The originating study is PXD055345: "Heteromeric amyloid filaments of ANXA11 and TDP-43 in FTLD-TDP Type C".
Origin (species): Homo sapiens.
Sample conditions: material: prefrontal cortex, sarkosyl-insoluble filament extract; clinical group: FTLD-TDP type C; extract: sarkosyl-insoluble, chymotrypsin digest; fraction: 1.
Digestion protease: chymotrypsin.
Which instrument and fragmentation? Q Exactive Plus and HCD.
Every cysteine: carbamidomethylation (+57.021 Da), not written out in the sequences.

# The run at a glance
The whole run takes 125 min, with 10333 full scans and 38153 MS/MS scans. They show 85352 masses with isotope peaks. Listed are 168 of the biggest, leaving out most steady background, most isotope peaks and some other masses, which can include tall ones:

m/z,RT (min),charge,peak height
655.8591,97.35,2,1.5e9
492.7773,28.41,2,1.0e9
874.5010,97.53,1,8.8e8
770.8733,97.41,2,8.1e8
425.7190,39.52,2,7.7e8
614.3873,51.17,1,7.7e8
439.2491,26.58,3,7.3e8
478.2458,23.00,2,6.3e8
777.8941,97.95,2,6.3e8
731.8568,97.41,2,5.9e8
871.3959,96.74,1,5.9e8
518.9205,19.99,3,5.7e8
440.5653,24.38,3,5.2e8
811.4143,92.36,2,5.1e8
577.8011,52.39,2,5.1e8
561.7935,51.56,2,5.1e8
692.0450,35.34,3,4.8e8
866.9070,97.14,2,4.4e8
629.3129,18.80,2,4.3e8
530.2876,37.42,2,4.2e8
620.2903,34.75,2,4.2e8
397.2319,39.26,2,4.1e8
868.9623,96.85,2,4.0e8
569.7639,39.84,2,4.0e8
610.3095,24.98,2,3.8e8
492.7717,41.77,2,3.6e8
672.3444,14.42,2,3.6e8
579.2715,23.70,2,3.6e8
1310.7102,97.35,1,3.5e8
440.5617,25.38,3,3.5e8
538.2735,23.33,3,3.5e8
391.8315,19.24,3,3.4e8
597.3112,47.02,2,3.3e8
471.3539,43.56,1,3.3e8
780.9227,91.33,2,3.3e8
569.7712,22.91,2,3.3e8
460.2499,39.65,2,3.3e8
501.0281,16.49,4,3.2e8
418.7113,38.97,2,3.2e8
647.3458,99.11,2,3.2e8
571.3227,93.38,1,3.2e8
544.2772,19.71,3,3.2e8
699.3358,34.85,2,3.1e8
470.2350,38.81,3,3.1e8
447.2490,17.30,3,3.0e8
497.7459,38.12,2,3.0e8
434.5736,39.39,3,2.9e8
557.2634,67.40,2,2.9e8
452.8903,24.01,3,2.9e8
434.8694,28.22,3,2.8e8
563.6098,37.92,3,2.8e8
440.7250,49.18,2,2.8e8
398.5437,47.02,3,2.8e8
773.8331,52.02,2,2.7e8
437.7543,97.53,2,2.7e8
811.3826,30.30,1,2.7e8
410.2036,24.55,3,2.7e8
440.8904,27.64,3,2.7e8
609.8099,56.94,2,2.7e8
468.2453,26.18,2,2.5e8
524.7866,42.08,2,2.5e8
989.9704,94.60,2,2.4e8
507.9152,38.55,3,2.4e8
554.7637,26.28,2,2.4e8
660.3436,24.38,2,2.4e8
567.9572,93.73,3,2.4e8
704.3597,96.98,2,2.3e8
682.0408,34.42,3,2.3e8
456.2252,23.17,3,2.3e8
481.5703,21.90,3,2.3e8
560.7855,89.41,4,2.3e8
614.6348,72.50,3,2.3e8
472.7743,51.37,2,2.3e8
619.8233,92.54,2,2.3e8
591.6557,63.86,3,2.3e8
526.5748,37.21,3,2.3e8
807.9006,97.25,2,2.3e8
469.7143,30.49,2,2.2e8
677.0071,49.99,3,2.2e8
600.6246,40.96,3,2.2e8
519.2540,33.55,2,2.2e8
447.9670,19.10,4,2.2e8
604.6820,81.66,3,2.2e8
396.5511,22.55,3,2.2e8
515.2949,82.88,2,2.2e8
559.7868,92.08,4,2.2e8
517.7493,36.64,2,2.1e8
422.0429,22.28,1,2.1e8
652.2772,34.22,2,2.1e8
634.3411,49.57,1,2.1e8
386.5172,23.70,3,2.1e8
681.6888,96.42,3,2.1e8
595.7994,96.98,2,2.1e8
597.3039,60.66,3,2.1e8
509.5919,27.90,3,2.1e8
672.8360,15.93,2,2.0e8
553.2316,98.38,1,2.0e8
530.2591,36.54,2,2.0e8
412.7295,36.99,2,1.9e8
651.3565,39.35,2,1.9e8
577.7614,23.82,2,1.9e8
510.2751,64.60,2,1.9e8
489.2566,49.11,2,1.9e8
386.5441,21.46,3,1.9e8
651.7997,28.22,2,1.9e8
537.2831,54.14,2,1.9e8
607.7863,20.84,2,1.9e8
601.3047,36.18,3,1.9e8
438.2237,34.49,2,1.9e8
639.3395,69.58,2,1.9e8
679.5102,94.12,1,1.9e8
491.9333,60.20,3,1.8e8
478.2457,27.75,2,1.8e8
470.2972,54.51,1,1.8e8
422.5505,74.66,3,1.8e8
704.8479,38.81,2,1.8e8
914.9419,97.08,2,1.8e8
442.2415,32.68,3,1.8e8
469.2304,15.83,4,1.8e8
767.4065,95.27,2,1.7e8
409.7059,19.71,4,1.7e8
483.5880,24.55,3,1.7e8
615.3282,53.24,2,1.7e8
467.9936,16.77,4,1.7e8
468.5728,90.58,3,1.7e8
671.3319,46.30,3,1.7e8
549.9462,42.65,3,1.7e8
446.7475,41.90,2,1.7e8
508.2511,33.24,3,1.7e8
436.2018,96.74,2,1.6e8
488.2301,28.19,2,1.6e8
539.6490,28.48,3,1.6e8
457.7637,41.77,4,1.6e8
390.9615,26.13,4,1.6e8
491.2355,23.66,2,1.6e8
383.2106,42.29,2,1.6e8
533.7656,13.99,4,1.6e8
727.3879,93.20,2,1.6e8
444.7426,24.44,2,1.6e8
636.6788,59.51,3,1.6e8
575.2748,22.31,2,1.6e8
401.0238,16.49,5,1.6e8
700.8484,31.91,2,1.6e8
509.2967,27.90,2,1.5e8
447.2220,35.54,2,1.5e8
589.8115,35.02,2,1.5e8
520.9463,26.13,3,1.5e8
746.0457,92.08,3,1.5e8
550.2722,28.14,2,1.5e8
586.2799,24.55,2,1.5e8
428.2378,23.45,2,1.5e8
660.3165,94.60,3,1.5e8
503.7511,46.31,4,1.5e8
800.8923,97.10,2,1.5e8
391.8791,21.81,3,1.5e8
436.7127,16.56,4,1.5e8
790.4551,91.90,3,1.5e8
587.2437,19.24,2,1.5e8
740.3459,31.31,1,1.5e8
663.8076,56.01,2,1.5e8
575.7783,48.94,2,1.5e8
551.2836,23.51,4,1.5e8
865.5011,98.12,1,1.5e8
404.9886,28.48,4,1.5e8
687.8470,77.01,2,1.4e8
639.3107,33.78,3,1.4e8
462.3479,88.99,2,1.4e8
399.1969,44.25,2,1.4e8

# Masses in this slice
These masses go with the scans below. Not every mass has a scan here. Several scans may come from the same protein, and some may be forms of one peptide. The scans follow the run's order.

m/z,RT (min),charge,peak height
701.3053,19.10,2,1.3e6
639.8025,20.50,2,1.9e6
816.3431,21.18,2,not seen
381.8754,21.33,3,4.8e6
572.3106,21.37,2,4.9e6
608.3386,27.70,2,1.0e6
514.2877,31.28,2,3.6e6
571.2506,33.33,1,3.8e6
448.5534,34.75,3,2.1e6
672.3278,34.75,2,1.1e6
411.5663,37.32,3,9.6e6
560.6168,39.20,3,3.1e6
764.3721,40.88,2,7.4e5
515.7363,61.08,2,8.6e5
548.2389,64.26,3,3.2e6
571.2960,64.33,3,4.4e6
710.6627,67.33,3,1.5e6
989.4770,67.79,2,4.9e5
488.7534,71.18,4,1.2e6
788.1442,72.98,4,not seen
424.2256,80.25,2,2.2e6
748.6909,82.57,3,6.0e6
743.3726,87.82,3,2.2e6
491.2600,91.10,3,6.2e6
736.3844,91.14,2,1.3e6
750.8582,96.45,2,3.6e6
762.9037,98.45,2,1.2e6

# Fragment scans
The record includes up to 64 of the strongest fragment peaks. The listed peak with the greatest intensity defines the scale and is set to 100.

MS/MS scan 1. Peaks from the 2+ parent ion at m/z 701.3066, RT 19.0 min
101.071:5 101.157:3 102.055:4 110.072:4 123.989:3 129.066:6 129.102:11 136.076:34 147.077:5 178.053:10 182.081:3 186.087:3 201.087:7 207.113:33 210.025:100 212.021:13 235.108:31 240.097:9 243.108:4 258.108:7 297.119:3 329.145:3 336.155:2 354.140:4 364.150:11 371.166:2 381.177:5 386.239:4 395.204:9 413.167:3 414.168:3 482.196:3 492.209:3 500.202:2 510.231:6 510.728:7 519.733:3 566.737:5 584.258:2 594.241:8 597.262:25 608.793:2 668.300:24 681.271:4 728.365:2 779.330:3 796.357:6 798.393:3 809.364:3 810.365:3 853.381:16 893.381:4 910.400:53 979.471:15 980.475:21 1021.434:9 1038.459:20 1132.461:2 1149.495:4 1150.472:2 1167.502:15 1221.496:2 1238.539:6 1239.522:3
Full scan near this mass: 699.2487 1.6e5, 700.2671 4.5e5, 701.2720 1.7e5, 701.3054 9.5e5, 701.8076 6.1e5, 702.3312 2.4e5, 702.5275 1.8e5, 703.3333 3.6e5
Fragment ions: y9 = 910.40, imm(Y) = 136.08, a2 = 207.11, b2 = 235.11, y5 = 597.26, y6 = 668.30, y10 = 1038.46, y8 = 853.38, y11 = 1167.50, b3 = 364.15, internal EQ-H2O = 240.10, y3 = 395.20, y10-NH3 = 1021.43, internal EQ = 258.11, y10-H2O^2 = 510.73, internal AE = 201.09, y4 = 510.23, y12 = 1238.54, y7 = 796.36, imm(Q) = 101.07, internal QGG = 243.11, y9-NH3 = 893.38, y11-H2O = 1149.50, imm(E) = 102.06, internal AEQ = 329.15, y10^2 = 519.73, b4 = 492.21, y7-NH3 = 779.33, y1 = 182.08, internal QG = 186.09, y11-NH3 = 1150.47, internal QGGQ = 371.17, y11^2 = 584.26, a3 = 336.16
Ranked matches:
1) YAEQGGQASDRGY 99%
From: Alanine--tRNA ligase, mitochondrial (AARS2, Q5JTZ9)

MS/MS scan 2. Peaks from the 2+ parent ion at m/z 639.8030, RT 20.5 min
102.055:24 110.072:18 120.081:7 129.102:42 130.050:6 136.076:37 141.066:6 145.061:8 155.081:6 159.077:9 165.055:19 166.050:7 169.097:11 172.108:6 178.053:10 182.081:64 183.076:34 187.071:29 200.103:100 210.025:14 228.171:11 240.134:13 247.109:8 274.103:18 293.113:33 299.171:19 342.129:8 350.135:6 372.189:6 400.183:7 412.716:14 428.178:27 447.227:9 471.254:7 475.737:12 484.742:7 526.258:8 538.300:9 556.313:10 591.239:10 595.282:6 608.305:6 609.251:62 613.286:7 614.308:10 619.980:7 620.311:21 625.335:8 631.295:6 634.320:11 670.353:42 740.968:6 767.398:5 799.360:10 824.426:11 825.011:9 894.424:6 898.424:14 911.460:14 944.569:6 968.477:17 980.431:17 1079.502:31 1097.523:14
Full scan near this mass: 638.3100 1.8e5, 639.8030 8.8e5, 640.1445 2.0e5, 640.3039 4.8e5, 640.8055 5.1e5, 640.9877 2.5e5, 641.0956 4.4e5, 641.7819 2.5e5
Fragment ions: b2 = 200.10, y1 = 182.08, y6 = 609.25, b6 = 670.35, imm(Y) = 136.08, b2-NH3 = 183.08, y2-H2O = 293.11, y10 = 1079.50, internal GE = 187.07, internal PGSGE = 428.18, imm(E) = 102.06, b3 = 299.17, internal SGE = 274.10, y9 = 980.43, b10 = 968.48, b9 = 911.46, b11 = 1097.52, b8^2 = 412.72, b10-H2O^2 = 475.74, b8 = 824.43, internal VK = 228.17, y6-H2O = 591.24, b5 = 556.31, internal GE-CO = 159.08, b9-H2O^2 = 447.23, b5-H2O = 538.30, internal GS = 145.06, b10^2 = 484.74, internal VKEN = 471.25, internal KEN = 372.19, y3-H2O = 350.14, y11-H2O^2 = 595.28, internal PG = 155.08, a2 = 172.11, b9-NH3 = 894.42, b7 = 767.40
Ranked matches:
1) AQVKENPGSGEY 99%
From: Mitochondrial import inner membrane translocase subunit Tim21 (TIMM21, Q9BVV7)

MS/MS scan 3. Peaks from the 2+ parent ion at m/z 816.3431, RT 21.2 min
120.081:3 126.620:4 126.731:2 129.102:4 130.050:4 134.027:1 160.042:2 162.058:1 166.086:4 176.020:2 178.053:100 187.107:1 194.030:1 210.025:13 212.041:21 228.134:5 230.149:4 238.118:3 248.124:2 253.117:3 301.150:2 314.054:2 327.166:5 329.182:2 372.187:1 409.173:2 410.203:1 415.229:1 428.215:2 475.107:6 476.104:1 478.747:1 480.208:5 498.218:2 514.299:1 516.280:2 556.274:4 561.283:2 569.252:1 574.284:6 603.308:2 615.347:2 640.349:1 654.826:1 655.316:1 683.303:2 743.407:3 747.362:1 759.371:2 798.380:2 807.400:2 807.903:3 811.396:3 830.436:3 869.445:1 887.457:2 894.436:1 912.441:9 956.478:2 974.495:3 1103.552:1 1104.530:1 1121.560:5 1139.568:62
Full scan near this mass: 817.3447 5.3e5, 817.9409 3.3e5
Fragment ions: -
Ranked matches: unidentified

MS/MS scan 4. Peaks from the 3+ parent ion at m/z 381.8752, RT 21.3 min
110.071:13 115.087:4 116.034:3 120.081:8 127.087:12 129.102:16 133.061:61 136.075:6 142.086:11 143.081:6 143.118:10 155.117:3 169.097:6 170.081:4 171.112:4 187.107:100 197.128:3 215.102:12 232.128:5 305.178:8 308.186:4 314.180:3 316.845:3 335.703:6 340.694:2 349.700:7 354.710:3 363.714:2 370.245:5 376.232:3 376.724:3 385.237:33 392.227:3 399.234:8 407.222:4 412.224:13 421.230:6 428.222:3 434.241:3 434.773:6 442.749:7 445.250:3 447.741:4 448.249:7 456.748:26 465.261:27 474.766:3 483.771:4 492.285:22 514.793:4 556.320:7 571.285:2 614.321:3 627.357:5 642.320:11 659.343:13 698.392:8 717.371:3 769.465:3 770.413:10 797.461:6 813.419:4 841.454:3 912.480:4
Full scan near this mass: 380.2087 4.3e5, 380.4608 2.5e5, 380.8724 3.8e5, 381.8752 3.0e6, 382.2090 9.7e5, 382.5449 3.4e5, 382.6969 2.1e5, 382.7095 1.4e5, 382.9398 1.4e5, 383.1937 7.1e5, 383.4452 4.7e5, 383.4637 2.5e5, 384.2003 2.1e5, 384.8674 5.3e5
Fragment ions: a2 = 187.11, y1 = 133.06, y9^2 = 465.26, b9^2 = 456.75, b8-H2O^2 = 412.22, b2 = 215.10, b6 = 642.32, internal AV-CO = 143.12, b7 = 770.41, internal AA = 143.08, b8^2 = 421.23, y2 = 232.13, internal KAAV = 370.25, internal AA-CO = 115.09, b9 = 912.48, internal AV = 171.11, b9-H2O^2 = 447.74, y10^2 = 514.79, internal ERAA = 428.22, y1-NH3 = 116.03, a6 = 614.32, y8-NH3^2 = 392.23, b8 = 841.45, y7-NH3^2 = 314.18, b5 = 571.29
Ranked matches:
1) DVERAAKAAVN 99%
From: WD repeat-containing protein 13 (WDR13, Q9H1Z4)

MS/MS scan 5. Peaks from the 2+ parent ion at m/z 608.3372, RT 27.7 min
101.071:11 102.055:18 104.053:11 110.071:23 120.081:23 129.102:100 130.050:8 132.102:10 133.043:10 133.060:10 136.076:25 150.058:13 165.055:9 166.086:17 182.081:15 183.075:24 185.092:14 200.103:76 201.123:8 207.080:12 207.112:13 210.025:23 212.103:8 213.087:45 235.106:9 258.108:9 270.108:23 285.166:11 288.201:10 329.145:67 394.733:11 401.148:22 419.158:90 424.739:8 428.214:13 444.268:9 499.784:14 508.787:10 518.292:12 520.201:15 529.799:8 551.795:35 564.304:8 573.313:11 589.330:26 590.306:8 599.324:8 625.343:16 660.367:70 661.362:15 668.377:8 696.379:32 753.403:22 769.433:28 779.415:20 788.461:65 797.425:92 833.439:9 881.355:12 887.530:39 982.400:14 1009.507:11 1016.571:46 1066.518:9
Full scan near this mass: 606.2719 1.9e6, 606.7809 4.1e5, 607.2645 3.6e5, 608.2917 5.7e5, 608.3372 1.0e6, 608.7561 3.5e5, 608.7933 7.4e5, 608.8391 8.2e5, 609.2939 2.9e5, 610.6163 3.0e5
Fragment ions: b2 = 200.10, y6 = 660.37, b3 = 329.15, y7 = 788.46, y9 = 1016.57, y8 = 887.53, y5 = 589.33, b2-NH3 = 183.08, imm(E) = 102.06, y9-H2O^2 = 499.78, b4 = 428.21, y4 = 518.29, y7^2 = 394.73, imm(Q) = 101.07, y9^2 = 508.79, y2 = 288.20, y1 = 132.10, y8^2 = 444.27, y10-NH3^2 = 564.30
Ranked matches:
1) AQEVKAATERL 99%
From: Alanine--tRNA ligase, mitochondrial (AARS2, Q5JTZ9)

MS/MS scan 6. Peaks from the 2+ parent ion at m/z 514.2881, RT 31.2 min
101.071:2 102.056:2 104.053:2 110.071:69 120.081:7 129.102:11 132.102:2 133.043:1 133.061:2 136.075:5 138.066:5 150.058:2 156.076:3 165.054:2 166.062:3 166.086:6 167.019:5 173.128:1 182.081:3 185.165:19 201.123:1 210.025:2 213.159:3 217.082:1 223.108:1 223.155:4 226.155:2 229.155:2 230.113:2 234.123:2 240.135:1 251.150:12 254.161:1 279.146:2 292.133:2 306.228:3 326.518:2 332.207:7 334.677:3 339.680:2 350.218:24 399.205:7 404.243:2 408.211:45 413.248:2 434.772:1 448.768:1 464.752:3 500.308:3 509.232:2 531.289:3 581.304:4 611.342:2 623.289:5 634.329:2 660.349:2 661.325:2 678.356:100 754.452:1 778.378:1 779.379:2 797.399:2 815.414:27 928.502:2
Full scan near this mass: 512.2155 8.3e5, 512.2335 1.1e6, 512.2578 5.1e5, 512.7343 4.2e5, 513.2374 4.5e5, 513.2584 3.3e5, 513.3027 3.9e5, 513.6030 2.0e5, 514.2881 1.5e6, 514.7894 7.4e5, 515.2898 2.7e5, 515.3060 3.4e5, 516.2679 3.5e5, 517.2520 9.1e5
Fragment ions: y6 = 678.36, imm(H) = 110.07, y7^2 = 408.21, y7 = 815.41, b3 = 350.22, a2 = 185.17, internal LH = 251.15, imm(F) = 120.08, y7-H2O^2 = 399.21, b3-H2O = 332.21, y1 = 166.09, internal LH-CO = 223.16, y5 = 581.30, b2 = 213.16, y8^2 = 464.75, y8 = 928.50, y6^2 = 339.68, y7-H2O = 797.40, y6-NH3 = 661.33, y6-H2O = 660.35, y2 = 223.11, internal PR = 254.16
Ranked matches:
1) VLHPRTTGF 99%
From: Lysocardiolipin acyltransferase 1 (LCLAT1, Q6UWP7)

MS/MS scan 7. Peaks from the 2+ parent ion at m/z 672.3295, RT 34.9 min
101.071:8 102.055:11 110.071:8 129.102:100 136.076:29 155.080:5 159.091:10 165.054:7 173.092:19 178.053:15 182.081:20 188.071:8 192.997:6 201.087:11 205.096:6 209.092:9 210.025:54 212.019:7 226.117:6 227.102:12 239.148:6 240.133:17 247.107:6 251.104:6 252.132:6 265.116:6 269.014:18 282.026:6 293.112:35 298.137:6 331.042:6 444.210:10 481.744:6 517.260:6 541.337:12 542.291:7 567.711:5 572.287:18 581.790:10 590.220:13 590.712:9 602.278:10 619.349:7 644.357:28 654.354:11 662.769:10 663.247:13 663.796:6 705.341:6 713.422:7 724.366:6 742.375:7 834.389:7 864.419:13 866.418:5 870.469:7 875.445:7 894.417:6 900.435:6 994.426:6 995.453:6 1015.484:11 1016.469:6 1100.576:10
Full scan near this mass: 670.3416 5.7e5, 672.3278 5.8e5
Fragment ions: y2-H2O = 293.11, imm(Y) = 136.08, y1 = 182.08, a2 = 173.09, y9^2 = 572.29, imm(E) = 102.06, y8 = 1015.48, b2 = 201.09, b4 = 444.21, b10^2 = 581.79, y4 = 602.28, imm(Q) = 101.07, b7 = 742.38, b8 = 870.47, b9^2 = 517.26, b7-H2O = 724.37, y7 = 900.44
Ranked matches:
1) AEKN(deam)GLQKYEY 99%
From: Lysocardiolipin acyltransferase 1 (LCLAT1, Q6UWP7)

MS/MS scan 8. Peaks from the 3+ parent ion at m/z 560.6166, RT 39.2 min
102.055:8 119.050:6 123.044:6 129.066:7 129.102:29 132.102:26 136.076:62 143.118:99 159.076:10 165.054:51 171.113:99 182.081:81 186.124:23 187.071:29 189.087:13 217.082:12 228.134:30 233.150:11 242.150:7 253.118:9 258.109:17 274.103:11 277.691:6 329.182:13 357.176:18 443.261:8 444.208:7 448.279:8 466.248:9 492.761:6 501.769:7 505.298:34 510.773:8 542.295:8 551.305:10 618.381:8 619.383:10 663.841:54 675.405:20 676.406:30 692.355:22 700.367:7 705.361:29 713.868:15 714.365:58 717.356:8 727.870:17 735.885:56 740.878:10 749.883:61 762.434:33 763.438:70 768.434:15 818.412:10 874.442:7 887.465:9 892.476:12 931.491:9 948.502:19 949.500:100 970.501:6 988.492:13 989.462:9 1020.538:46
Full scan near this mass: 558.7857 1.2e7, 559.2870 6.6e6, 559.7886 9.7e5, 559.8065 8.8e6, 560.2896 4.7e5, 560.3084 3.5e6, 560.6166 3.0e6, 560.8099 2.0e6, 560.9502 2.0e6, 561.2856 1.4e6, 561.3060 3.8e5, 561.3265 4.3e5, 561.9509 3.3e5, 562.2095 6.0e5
Fragment ions: b2 = 171.11, a2 = 143.12, y1 = 182.08, imm(Y) = 136.08, b15^2 = 749.88, b14^2 = 714.37, b13^2 = 663.84, b14-H2O^2 = 705.36, b8 = 768.43, b5-H2O^2 = 233.15, b15-H2O^2 = 740.88, y2 = 253.12, imm(E) = 102.06
Ranked matches:
1) LGRVGVADEGRTDTAY 90%
From: Alanine--tRNA ligase, mitochondrial (AARS2, Q5JTZ9)
Further peaks fit a co-eluting peptide: VAGESGLGKSTL (2+, m/z 559.81): y1 = 132.10, b3 = 228.13, b4 = 357.18, b5 = 444.21, y4 = 448.28, y5 = 505.30, y6 = 618.38, y7 = 675.41, y8 = 762.43, y10 = 948.50

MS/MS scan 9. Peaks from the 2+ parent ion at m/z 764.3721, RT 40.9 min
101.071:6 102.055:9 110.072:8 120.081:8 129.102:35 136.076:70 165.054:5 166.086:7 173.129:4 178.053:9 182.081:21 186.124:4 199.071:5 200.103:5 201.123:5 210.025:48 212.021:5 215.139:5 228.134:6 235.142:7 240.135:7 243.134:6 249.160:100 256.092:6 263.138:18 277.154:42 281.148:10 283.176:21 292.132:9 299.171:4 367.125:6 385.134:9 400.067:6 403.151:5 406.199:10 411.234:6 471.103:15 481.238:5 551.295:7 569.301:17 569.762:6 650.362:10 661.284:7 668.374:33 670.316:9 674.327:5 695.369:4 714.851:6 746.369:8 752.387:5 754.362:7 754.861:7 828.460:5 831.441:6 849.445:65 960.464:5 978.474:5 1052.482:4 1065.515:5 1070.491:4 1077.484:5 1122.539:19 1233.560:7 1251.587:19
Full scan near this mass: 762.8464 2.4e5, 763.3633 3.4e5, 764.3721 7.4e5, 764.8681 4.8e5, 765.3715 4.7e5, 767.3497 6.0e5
Fragment ions: a2 = 249.16, imm(Y) = 136.08, y8 = 849.45, b2 = 277.15, internal PGK = 283.18, y1 = 182.08, y12 = 1251.59, y11 = 1122.54, y2-H2O = 263.14, internal PGKQGT = 569.30, b3 = 406.20, y2 = 281.15, imm(E) = 102.06, y12-H2O = 1233.56, b6-H2O = 661.28, y8-H2O = 831.44, imm(Q) = 101.07, internal PGKQ = 411.23, internal IE = 243.13, y9-H2O = 960.46, b9^2 = 481.24, y9 = 978.47, internal IE-CO = 215.14, internal TV = 201.12, y10 = 1065.52, y7 = 752.39, y13-NH3^2 = 674.33, internal GK = 186.12, internal TV-CO = 173.13, y6 = 695.37
Ranked matches:
1) YIEGSEPGKQGTVY 99%
From: Mitochondrial import inner membrane translocase subunit Tim21 (TIMM21, Q9BVV7)

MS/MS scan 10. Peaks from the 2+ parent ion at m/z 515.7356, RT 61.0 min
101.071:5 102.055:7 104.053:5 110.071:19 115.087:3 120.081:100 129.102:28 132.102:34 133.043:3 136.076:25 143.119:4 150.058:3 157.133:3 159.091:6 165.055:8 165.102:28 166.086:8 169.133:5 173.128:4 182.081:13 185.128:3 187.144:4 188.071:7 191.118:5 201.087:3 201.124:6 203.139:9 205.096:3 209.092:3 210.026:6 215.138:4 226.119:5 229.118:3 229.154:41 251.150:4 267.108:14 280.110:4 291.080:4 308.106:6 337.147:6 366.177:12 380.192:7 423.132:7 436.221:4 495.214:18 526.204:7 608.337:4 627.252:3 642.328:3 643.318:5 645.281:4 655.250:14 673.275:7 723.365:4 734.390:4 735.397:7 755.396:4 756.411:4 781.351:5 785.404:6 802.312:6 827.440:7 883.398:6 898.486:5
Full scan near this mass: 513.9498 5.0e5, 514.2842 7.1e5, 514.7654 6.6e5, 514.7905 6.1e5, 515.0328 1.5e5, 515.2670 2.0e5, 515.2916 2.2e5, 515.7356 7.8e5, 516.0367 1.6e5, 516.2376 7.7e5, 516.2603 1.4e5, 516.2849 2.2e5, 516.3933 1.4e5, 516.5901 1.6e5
Fragment ions: imm(F) = 120.08, y2 = 229.15, y1 = 132.10, imm(H) = 110.07, internal HE = 267.11, internal DIH = 366.18, internal IHE = 380.19, b5 = 673.28, b3 = 423.13, internal CDIH = 526.20, imm(E) = 102.06, b2 = 308.11, internal DI-CO = 201.12, y7 = 883.40, b6 = 802.31, y6 = 723.37, internal IH = 251.15, y5 = 608.34, a2 = 280.11, a5 = 645.28, imm(C(cam)) = 133.04, internal DI = 229.12
Ranked matches:
1) FCDIHEPL 99%
From: Lysocardiolipin acyltransferase 1 (LCLAT1, Q6UWP7)

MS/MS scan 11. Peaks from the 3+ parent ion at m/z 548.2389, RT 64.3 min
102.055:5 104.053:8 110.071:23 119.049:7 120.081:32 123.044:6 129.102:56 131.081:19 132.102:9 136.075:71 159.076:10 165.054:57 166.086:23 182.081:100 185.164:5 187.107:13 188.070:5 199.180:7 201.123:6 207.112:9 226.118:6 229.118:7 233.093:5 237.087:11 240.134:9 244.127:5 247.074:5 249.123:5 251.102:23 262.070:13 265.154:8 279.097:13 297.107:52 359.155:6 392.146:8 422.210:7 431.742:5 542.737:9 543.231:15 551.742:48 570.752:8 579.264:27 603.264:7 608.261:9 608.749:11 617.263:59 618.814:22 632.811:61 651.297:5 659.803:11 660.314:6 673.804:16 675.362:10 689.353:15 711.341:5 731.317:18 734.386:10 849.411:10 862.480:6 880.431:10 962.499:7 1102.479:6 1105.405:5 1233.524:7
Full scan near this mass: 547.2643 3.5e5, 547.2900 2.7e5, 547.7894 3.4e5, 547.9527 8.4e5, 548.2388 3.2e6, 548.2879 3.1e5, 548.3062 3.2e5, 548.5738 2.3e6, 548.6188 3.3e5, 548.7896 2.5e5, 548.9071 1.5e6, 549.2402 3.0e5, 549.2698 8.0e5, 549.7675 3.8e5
Fragment ions: y1 = 182.08, imm(Y) = 136.08, b10^2 = 617.26, y2 = 297.11, b9^2 = 551.74, imm(F) = 120.08, imm(H) = 110.07, b12^2 = 731.32, b11^2 = 673.80, b9-NH3^2 = 543.23, y2-H2O = 279.10, b10-NH3^2 = 608.75, b10-H2O^2 = 608.26, b9-H2O^2 = 542.74, imm(M) = 104.05, internal FED = 392.15, internal ID = 229.12, b10 = 1233.52, internal ID-CO = 201.12, b3 = 359.16, b2-H2O = 226.12, b9 = 1102.48, b2 = 244.13, b6 = 711.34, internal DM = 247.07, imm(E) = 102.06
Ranked matches:
1) KDDKSHFEDMIDY 99%
From: Lysocardiolipin acyltransferase 1 (LCLAT1, Q6UWP7)

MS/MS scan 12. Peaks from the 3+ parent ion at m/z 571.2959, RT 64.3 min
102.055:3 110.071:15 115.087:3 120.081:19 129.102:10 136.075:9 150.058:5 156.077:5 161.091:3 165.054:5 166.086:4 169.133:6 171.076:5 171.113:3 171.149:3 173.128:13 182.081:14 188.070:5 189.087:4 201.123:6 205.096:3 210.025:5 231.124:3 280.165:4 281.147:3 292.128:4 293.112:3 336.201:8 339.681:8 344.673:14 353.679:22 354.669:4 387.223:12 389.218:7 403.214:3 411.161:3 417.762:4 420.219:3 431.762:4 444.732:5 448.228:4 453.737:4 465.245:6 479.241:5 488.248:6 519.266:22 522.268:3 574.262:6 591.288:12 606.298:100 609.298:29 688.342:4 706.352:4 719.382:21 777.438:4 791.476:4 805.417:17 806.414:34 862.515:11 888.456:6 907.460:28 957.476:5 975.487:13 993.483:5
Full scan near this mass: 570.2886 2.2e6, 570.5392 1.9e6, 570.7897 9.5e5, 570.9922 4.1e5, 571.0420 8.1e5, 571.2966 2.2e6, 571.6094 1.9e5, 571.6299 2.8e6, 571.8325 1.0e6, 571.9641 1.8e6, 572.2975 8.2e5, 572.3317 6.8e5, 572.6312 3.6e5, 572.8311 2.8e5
Fragment ions: y5 = 606.30, y7 = 806.41, b6 = 609.30, y8 = 907.46, b7^2 = 353.68, y4 = 519.27, y6 = 719.38, b8 = 805.42, imm(H) = 110.07, b7-H2O^2 = 344.67, internal VT-CO = 173.13, b10-H2O = 975.49, b6-H2O = 591.29, b3 = 336.20, b4 = 465.25, internal VT = 201.12, b9-H2O = 888.46, b10-H2O^2 = 488.25, b9-H2O^2 = 444.73, internal TS-H2O = 171.08, internal TS = 189.09, y2 = 292.13, y3 = 448.23, b7 = 706.35, b7-H2O = 688.34, b9^2 = 453.74, imm(E) = 102.06, b8^2 = 403.21, a2 = 171.15, b5 = 522.27, internal TS-CO = 161.09, internal HEGS = 411.16, y1 = 205.10
Ranked matches:
1) VVHEGSPVTSISARSW 99%
From: WD repeat-containing protein 13 (WDR13, Q9H1Z4)

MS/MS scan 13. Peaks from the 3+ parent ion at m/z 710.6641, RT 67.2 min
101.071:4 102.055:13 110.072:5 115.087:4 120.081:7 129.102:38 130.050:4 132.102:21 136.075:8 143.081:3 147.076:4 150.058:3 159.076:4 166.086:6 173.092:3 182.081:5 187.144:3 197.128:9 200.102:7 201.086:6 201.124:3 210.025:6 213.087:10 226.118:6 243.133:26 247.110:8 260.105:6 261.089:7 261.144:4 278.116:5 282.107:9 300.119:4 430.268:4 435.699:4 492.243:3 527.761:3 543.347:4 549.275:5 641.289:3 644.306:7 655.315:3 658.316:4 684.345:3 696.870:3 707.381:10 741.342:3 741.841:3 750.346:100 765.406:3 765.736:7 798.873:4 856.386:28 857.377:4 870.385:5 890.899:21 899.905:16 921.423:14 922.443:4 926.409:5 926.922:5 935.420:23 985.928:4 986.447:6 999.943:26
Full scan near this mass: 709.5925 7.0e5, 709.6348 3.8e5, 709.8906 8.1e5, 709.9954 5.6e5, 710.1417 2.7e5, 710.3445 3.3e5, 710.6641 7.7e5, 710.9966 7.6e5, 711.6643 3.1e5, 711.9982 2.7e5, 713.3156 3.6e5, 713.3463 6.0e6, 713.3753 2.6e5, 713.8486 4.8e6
Fragment ions: b13^2 = 750.35, b15^2 = 856.39, y2-H2O = 243.13, b18^2 = 999.94, b17^2 = 935.42, y1 = 132.10, b16-H2O^2 = 890.90, b16^2 = 899.91, imm(E) = 102.06, internal PD = 213.09, internal PDS-H2O = 282.11, b11^2 = 644.31, y17^2 = 986.45, internal AE = 201.09, b17-H2O^2 = 926.41, b2 = 159.08, y2 = 261.14, b14^2 = 798.87, internal PDS = 300.12, b13-NH3^2 = 741.84, b13-H2O^2 = 741.34, internal AE-CO = 173.09
Ranked matches:
1) ASEDGRCIREIPDPDSAEL 90%
From: WD repeat-containing protein 13 (WDR13, Q9H1Z4)

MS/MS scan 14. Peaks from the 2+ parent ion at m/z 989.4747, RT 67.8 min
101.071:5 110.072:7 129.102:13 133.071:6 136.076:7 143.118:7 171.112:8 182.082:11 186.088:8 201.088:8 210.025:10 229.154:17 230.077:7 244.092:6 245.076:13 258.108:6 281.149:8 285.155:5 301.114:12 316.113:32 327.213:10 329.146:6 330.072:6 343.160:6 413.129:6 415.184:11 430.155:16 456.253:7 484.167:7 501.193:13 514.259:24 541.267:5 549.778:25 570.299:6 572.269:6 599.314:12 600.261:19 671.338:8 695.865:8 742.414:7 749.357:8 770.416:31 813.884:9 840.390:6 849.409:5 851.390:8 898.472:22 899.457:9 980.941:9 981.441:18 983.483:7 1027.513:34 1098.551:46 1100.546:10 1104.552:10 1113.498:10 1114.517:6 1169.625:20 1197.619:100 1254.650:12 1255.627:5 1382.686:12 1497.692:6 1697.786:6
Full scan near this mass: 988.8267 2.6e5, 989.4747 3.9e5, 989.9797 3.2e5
Fragment ions: b11 = 1197.62, b10 = 1098.55, b9 = 1027.51, internal DEA = 316.11, b7 = 770.42, b10^2 = 549.78, b9^2 = 514.26, b8 = 898.47, a11 = 1169.63, internal GQDE = 430.16, internal DE = 245.08, b11^2 = 599.31, b12 = 1254.65, b13 = 1382.69, internal GQD = 301.11, y1 = 182.08, internal DEAV = 415.18, b3 = 327.21, b15^2 = 813.88, internal AV = 171.11, internal EA = 201.09, y2 = 281.15, b6 = 671.34, internal GQ = 186.09, b14^2 = 749.36, internal AV-CO = 143.12, b4 = 456.25, imm(Y) = 136.08, a7 = 742.41, b16-H2O^2 = 840.39, internal EN = 244.09, internal QE = 258.11, b5 = 570.30, internal VEN = 343.16, internal QEA = 329.15, b16 = 1697.79, internal VGQ = 285.16, imm(Q) = 101.07, b10-NH3^2 = 541.27, b16^2 = 849.41
Ranked matches:
1) RAVENTVQEAVGQDEAVY 99%
From: Alanine--tRNA ligase, mitochondrial (AARS2, Q5JTZ9)

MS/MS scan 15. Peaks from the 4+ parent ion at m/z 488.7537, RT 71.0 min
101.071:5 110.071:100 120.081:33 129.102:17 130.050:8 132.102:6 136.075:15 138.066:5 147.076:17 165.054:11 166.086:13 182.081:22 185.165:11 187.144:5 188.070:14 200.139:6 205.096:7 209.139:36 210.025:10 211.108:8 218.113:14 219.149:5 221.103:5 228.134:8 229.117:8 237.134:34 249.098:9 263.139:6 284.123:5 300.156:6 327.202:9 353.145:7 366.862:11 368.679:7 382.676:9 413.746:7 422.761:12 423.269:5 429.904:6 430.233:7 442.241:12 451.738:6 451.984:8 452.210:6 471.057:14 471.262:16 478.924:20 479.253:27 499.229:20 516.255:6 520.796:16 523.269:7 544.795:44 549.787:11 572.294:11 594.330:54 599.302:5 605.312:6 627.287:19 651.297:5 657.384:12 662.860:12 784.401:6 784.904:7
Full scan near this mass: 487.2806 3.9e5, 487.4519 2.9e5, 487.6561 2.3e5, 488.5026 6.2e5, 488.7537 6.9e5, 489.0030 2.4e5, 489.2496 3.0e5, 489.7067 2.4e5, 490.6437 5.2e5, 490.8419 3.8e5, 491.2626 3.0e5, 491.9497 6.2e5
Fragment ions: imm(H) = 110.07, y10^2 = 594.33, y9^2 = 544.80, a2 = 209.14, b2 = 237.13, imm(F) = 120.08, b4 = 499.23, b5 = 627.29, y1 = 166.09, y11^3 = 442.24, y5-NH3 = 657.38, y11^2 = 662.86, y7^2 = 422.76, y14^3 = 572.29, b6^2 = 382.68, y13^2 isotope = 784.90, y13^3 = 523.27, internal EAV = 300.16, y15^3 = 605.31, y13^2 = 784.40, imm(Q) = 101.07
Ranked matches:
1) HVFDQHVDEAVPRVRF via the M+1 peak 99%
From: WD repeat-containing protein 13 (WDR13, Q9H1Z4)

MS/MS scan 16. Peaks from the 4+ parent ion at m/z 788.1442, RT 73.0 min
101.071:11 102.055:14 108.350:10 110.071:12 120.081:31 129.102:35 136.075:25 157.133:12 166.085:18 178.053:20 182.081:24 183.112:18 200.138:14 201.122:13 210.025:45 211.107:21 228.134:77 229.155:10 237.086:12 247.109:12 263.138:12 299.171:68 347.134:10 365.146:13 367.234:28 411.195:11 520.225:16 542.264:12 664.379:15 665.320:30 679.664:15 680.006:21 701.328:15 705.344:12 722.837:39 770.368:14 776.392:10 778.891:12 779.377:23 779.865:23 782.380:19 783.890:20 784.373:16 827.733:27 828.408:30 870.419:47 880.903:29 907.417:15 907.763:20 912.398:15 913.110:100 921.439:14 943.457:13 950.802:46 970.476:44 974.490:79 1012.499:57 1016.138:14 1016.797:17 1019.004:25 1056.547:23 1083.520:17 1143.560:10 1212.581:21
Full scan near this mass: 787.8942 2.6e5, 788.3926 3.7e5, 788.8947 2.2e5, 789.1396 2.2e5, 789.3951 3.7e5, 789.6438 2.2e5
Fragment ions: y25^3 = 913.11, y27^3 = 974.49, b2 = 228.13, b3 = 299.17, y28^3 = 1012.50, y24^3 = 870.42, y26^3 = 950.80, y18^2 = 970.48, y23^3 = 827.73, imm(Y) = 136.08, y19^2 = 1019.00, y1 = 182.08, y22^2 = 1212.58, b2-NH3 = 211.11, y8 = 912.40, y19^3 = 679.66, imm(E) = 102.06, a2 = 200.14, imm(Q) = 101.07
Ranked matches:
1) LNAIQQGCRAPPYLGRVGVADEGRTDTAY via the M+1 peak 85%
From: Alanine--tRNA ligase, mitochondrial (AARS2, Q5JTZ9)

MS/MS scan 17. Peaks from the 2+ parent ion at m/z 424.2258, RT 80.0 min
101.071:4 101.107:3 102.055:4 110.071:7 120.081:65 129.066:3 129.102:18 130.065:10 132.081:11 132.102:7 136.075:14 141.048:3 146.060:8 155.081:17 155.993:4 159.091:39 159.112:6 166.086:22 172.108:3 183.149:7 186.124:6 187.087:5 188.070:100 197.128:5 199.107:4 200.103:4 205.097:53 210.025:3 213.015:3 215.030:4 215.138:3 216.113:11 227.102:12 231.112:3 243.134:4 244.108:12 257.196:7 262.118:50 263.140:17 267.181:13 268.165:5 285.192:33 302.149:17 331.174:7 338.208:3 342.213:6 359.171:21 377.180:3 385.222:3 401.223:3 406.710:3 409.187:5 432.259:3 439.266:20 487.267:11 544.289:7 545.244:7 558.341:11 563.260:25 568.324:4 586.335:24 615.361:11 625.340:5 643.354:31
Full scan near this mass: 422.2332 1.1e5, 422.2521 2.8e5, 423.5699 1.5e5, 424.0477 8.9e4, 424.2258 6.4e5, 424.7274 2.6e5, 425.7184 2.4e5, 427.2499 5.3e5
Fragment ions: imm(F) = 120.08, y1 = 205.10, y2 = 262.12, imm(W) = 159.09, b3 = 285.19, b7 = 643.35, y5 = 563.26, b6 = 586.34, internal PGFG = 359.17, b5 = 439.27, internal PG = 155.08, internal PGF = 302.15, b3-H2O = 267.18, y2-H2O = 244.11, a7 = 615.36, a6 = 558.34, a3 = 257.20, b2 = 186.12, y1-H2O = 187.09, b7-H2O = 625.34, b3-NH3 = 268.17, internal VP = 197.13, y3 = 409.19, b6-H2O = 568.32, a1 = 101.11
Ranked matches:
1) KGVPGFGW 99%
From: Lysocardiolipin acyltransferase 1 (LCLAT1, Q6UWP7)

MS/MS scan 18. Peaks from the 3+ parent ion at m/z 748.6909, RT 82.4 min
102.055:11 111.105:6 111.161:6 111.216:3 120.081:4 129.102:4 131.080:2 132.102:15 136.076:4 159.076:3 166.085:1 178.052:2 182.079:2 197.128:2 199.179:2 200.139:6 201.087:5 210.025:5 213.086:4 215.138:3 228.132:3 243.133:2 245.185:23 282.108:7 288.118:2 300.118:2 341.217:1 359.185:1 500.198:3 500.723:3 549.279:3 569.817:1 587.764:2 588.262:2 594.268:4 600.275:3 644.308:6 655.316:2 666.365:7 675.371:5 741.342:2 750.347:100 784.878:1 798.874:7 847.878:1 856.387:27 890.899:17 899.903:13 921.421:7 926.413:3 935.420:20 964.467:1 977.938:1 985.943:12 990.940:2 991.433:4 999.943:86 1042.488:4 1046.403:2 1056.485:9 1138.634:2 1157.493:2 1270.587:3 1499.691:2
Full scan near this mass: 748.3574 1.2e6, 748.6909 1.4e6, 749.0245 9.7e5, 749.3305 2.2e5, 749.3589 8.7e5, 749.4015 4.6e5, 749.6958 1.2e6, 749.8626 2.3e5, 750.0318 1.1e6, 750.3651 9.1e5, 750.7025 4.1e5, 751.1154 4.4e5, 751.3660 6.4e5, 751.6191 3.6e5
Fragment ions: b13^2 = 750.35, b18^2 = 999.94, b15^2 = 856.39, y2 = 245.19, b17^2 = 935.42, b16-H2O^2 = 890.90, y1 = 132.10, b16^2 = 899.90, imm(E) = 102.06, b19^2 = 1056.49, b14^2 = 798.87, internal PDS-H2O = 282.11, b11^2 = 644.31, internal AE = 201.09, internal PD = 213.09, b18-NH3^2 = 991.43, b2 = 159.08, internal PDSAE = 500.20, b11-NH3 = 1270.59, internal EI-CO = 215.14, b17-H2O^2 = 926.41, b13-H2O^2 = 741.34, b18-H2O^2 = 990.94, internal EI = 243.13, internal PDS = 300.12, b10^2 isotope = 588.26, b3 = 288.12, b10-NH3 = 1157.49, b13 = 1499.69, b10^2 = 587.76, a2 = 131.08, b15-NH3^2 = 847.88
Ranked matches:
1) ASEDGRCIREIPDPDSAELL via the M+1 peak 99%
From: WD repeat-containing protein 13 (WDR13, Q9H1Z4)

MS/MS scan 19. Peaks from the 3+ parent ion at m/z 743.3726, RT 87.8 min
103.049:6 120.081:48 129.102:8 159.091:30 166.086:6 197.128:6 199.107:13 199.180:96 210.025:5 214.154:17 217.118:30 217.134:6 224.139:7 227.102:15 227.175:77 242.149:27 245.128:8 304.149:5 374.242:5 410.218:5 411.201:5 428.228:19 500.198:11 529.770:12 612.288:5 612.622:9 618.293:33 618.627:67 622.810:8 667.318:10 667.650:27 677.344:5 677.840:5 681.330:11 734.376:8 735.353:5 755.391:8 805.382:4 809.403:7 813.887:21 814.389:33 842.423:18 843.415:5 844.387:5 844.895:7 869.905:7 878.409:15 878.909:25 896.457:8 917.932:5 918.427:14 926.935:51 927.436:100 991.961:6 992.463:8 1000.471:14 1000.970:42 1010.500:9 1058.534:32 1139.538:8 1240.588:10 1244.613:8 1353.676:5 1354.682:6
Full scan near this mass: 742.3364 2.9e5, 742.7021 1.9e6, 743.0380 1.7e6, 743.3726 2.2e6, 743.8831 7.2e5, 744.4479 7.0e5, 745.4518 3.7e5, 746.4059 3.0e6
Fragment ions: y17^2 isotope = 927.44, a2 = 199.18, b2 = 227.18, y17^3 isotope = 618.63, y17^2 = 926.94, imm(F) = 120.08, y18^2 isotope = 1000.97, y17^3 = 618.29, y15^2 isotope = 814.39, y18^3 isotope = 667.65, y16^2 isotope = 878.91, y15^2 = 813.89, y16^2 = 878.41, y18^2 = 1000.47, y17-NH3^2 = 918.43, y6 = 681.33, internal PEGTD = 500.20, y18^3 = 667.32, y11 = 1240.59, y9 = 1010.50, y18-NH3^2 isotope = 992.46, y10 = 1139.54, y8 = 896.46, y1 = 166.09, y12 isotope = 1354.68, y18-NH3^2 = 991.96, b3 = 374.24, y11-NH3^2 = 612.29, y17-H2O^2 = 917.93, y12 = 1353.68, y12^2 isotope = 677.84, y12^2 = 677.34, y15-NH3^2 = 805.38
Ranked matches:
1) LIFPEGTDLTENSKSRSNAF via the M+2 peak 99%
From: Lysocardiolipin acyltransferase 1 (LCLAT1, Q6UWP7)

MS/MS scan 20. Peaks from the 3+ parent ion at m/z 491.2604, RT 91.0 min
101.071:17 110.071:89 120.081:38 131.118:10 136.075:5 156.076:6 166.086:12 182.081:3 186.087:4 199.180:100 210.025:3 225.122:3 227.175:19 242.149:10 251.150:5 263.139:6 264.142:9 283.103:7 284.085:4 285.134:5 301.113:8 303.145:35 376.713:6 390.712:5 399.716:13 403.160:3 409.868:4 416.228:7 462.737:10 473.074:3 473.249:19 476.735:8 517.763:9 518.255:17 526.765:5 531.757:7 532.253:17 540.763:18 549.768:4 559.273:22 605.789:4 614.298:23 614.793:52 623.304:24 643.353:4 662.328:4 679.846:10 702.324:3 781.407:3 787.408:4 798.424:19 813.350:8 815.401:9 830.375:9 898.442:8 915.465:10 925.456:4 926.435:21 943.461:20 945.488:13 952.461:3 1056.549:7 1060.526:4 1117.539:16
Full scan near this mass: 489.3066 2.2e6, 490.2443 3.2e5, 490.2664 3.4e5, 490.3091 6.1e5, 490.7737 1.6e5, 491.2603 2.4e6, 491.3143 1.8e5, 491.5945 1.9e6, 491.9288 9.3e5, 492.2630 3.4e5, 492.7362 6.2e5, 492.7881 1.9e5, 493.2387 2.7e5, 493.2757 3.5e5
Fragment ions: a2 = 199.18, imm(H) = 110.07, y10-NH3^2 = 614.79, imm(F) = 120.08, y2 = 303.15, y10^2 = 623.30, y10-H2O^2 = 614.30, y9^2 = 559.27, b2 = 227.18, y7^2 = 473.25, y6 = 798.42, imm(Q) = 101.07, y9 = 1117.54, y7 = 945.49, y6^2 = 399.72, y1 = 166.09, internal LQ = 242.15, y11^2 = 679.85, internal QGD = 301.11, y3 = 416.23, b9 = 1056.55, y2-H2O = 285.13, y6-H2O^2 = 390.71, internal IH = 251.15, internal QG = 186.09, y8 = 1060.53
Ranked matches:
1) LLQGDFPREIHF 99%
From: Lysocardiolipin acyltransferase 1 (LCLAT1, Q6UWP7)

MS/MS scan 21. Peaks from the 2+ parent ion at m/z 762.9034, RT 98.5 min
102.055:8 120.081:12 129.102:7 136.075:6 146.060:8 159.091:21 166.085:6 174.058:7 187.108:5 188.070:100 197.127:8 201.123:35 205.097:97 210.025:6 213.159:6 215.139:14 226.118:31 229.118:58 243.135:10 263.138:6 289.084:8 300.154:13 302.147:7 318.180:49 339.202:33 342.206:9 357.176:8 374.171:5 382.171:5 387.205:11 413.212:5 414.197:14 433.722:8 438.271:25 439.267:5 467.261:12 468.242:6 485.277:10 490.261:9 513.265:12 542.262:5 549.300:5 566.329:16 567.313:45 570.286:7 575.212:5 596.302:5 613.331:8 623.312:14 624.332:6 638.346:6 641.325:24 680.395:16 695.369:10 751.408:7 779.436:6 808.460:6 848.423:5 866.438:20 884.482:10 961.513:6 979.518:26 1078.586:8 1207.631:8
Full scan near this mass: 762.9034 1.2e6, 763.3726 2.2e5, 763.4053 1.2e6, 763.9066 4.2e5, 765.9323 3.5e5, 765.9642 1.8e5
Fragment ions: y1 = 205.10, b2 = 229.12, y2 = 318.18, internal PQLVE = 567.31, a2 = 201.12, internal PQL = 339.20, internal PQ = 226.12, b11 = 979.52, internal PQLV = 438.27, b8 = 641.33, imm(W) = 159.09, b10 = 866.44, internal PQLVEL = 680.40, b8-H2O = 623.31, b5 = 414.20, internal EL-CO = 215.14, b3 = 300.15, b6 = 513.27, y7 = 884.48, internal EL = 243.14, imm(E) = 102.06, b4 = 357.18, a8 = 613.33, b12 = 1078.59, b13 = 1207.63, b7 = 570.29, internal LV = 213.16, b11-H2O = 961.51, b10-H2O = 848.42
Ranked matches:
1) DLAGGVGAPQLVELW 99%
From: Alanine--tRNA ligase, mitochondrial (AARS2, Q5JTZ9)

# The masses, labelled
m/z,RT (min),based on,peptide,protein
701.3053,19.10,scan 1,YAEQGGQASDRGY,AARS2
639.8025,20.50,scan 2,AQVKENPGSGEY,TIMM21
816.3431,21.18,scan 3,no label,-
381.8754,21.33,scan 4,DVERAAKAAVN,WDR13
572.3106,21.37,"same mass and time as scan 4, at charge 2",DVERAAKAAVN,WDR13
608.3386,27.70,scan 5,AQEVKAATERL,AARS2
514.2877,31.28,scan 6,VLHPRTTGF,LCLAT1
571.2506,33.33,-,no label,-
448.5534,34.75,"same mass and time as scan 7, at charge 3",AEKN(deam)GLQKYEY,LCLAT1
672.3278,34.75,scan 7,AEKN(deam)GLQKYEY,LCLAT1
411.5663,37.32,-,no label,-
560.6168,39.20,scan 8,LGRVGVADEGRTDTAY,AARS2
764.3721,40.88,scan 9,YIEGSEPGKQGTVY,TIMM21
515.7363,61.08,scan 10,FCDIHEPL,LCLAT1
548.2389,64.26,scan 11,KDDKSHFEDMIDY,LCLAT1
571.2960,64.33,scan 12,VVHEGSPVTSISARSW,WDR13
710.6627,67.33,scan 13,ASEDGRCIREIPDPDSAEL,WDR13
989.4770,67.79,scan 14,RAVENTVQEAVGQDEAVY,AARS2
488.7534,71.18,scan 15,HVFDQHVDEAVPRVRF via the M+1 peak,WDR13
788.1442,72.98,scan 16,LNAIQQGCRAPPYLGRVGVADEGRTDTAY via the M+1 peak,AARS2
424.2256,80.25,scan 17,KGVPGFGW,LCLAT1
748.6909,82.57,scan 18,ASEDGRCIREIPDPDSAELL via the M+1 peak,WDR13
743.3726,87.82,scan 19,LIFPEGTDLTENSKSRSNAF via the M+2 peak,LCLAT1
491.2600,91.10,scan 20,LLQGDFPREIHF,LCLAT1
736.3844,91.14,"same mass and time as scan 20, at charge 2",LLQGDFPREIHF,LCLAT1
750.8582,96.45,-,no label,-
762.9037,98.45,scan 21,DLAGGVGAPQLVELW,AARS2

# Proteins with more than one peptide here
- Scans 1, 5, 8, 14, 16 and 21: 6 peptides of Alanine--tRNA ligase, mitochondrial (AARS2, Q5JTZ9). These scans cover residues 227-241, 293-321, 565-577, 678-695 and 797-807 of its 985 residues.
- Scans 2 and 9: 2 peptides of Mitochondrial import inner membrane translocase subunit Tim21 (TIMM21, Q9BVV7). These scans cover residues 196-221 of its 248 residues.
- Scans 4, 12, 13, 15 and 18: 5 peptides of WD repeat-containing protein 13 (WDR13, Q9H1Z4). These scans cover residues 165-180, 245-264, 347-362 and 437-447 of its 485 residues.
- Scans 6, 7, 10, 11, 17, 19 and 20: 7 peptides of Lysocardiolipin acyltransferase 1 (LCLAT1, Q6UWP7). These scans cover residues 154-161, 176-196, 199-238 and 272-283 of its 414 residues.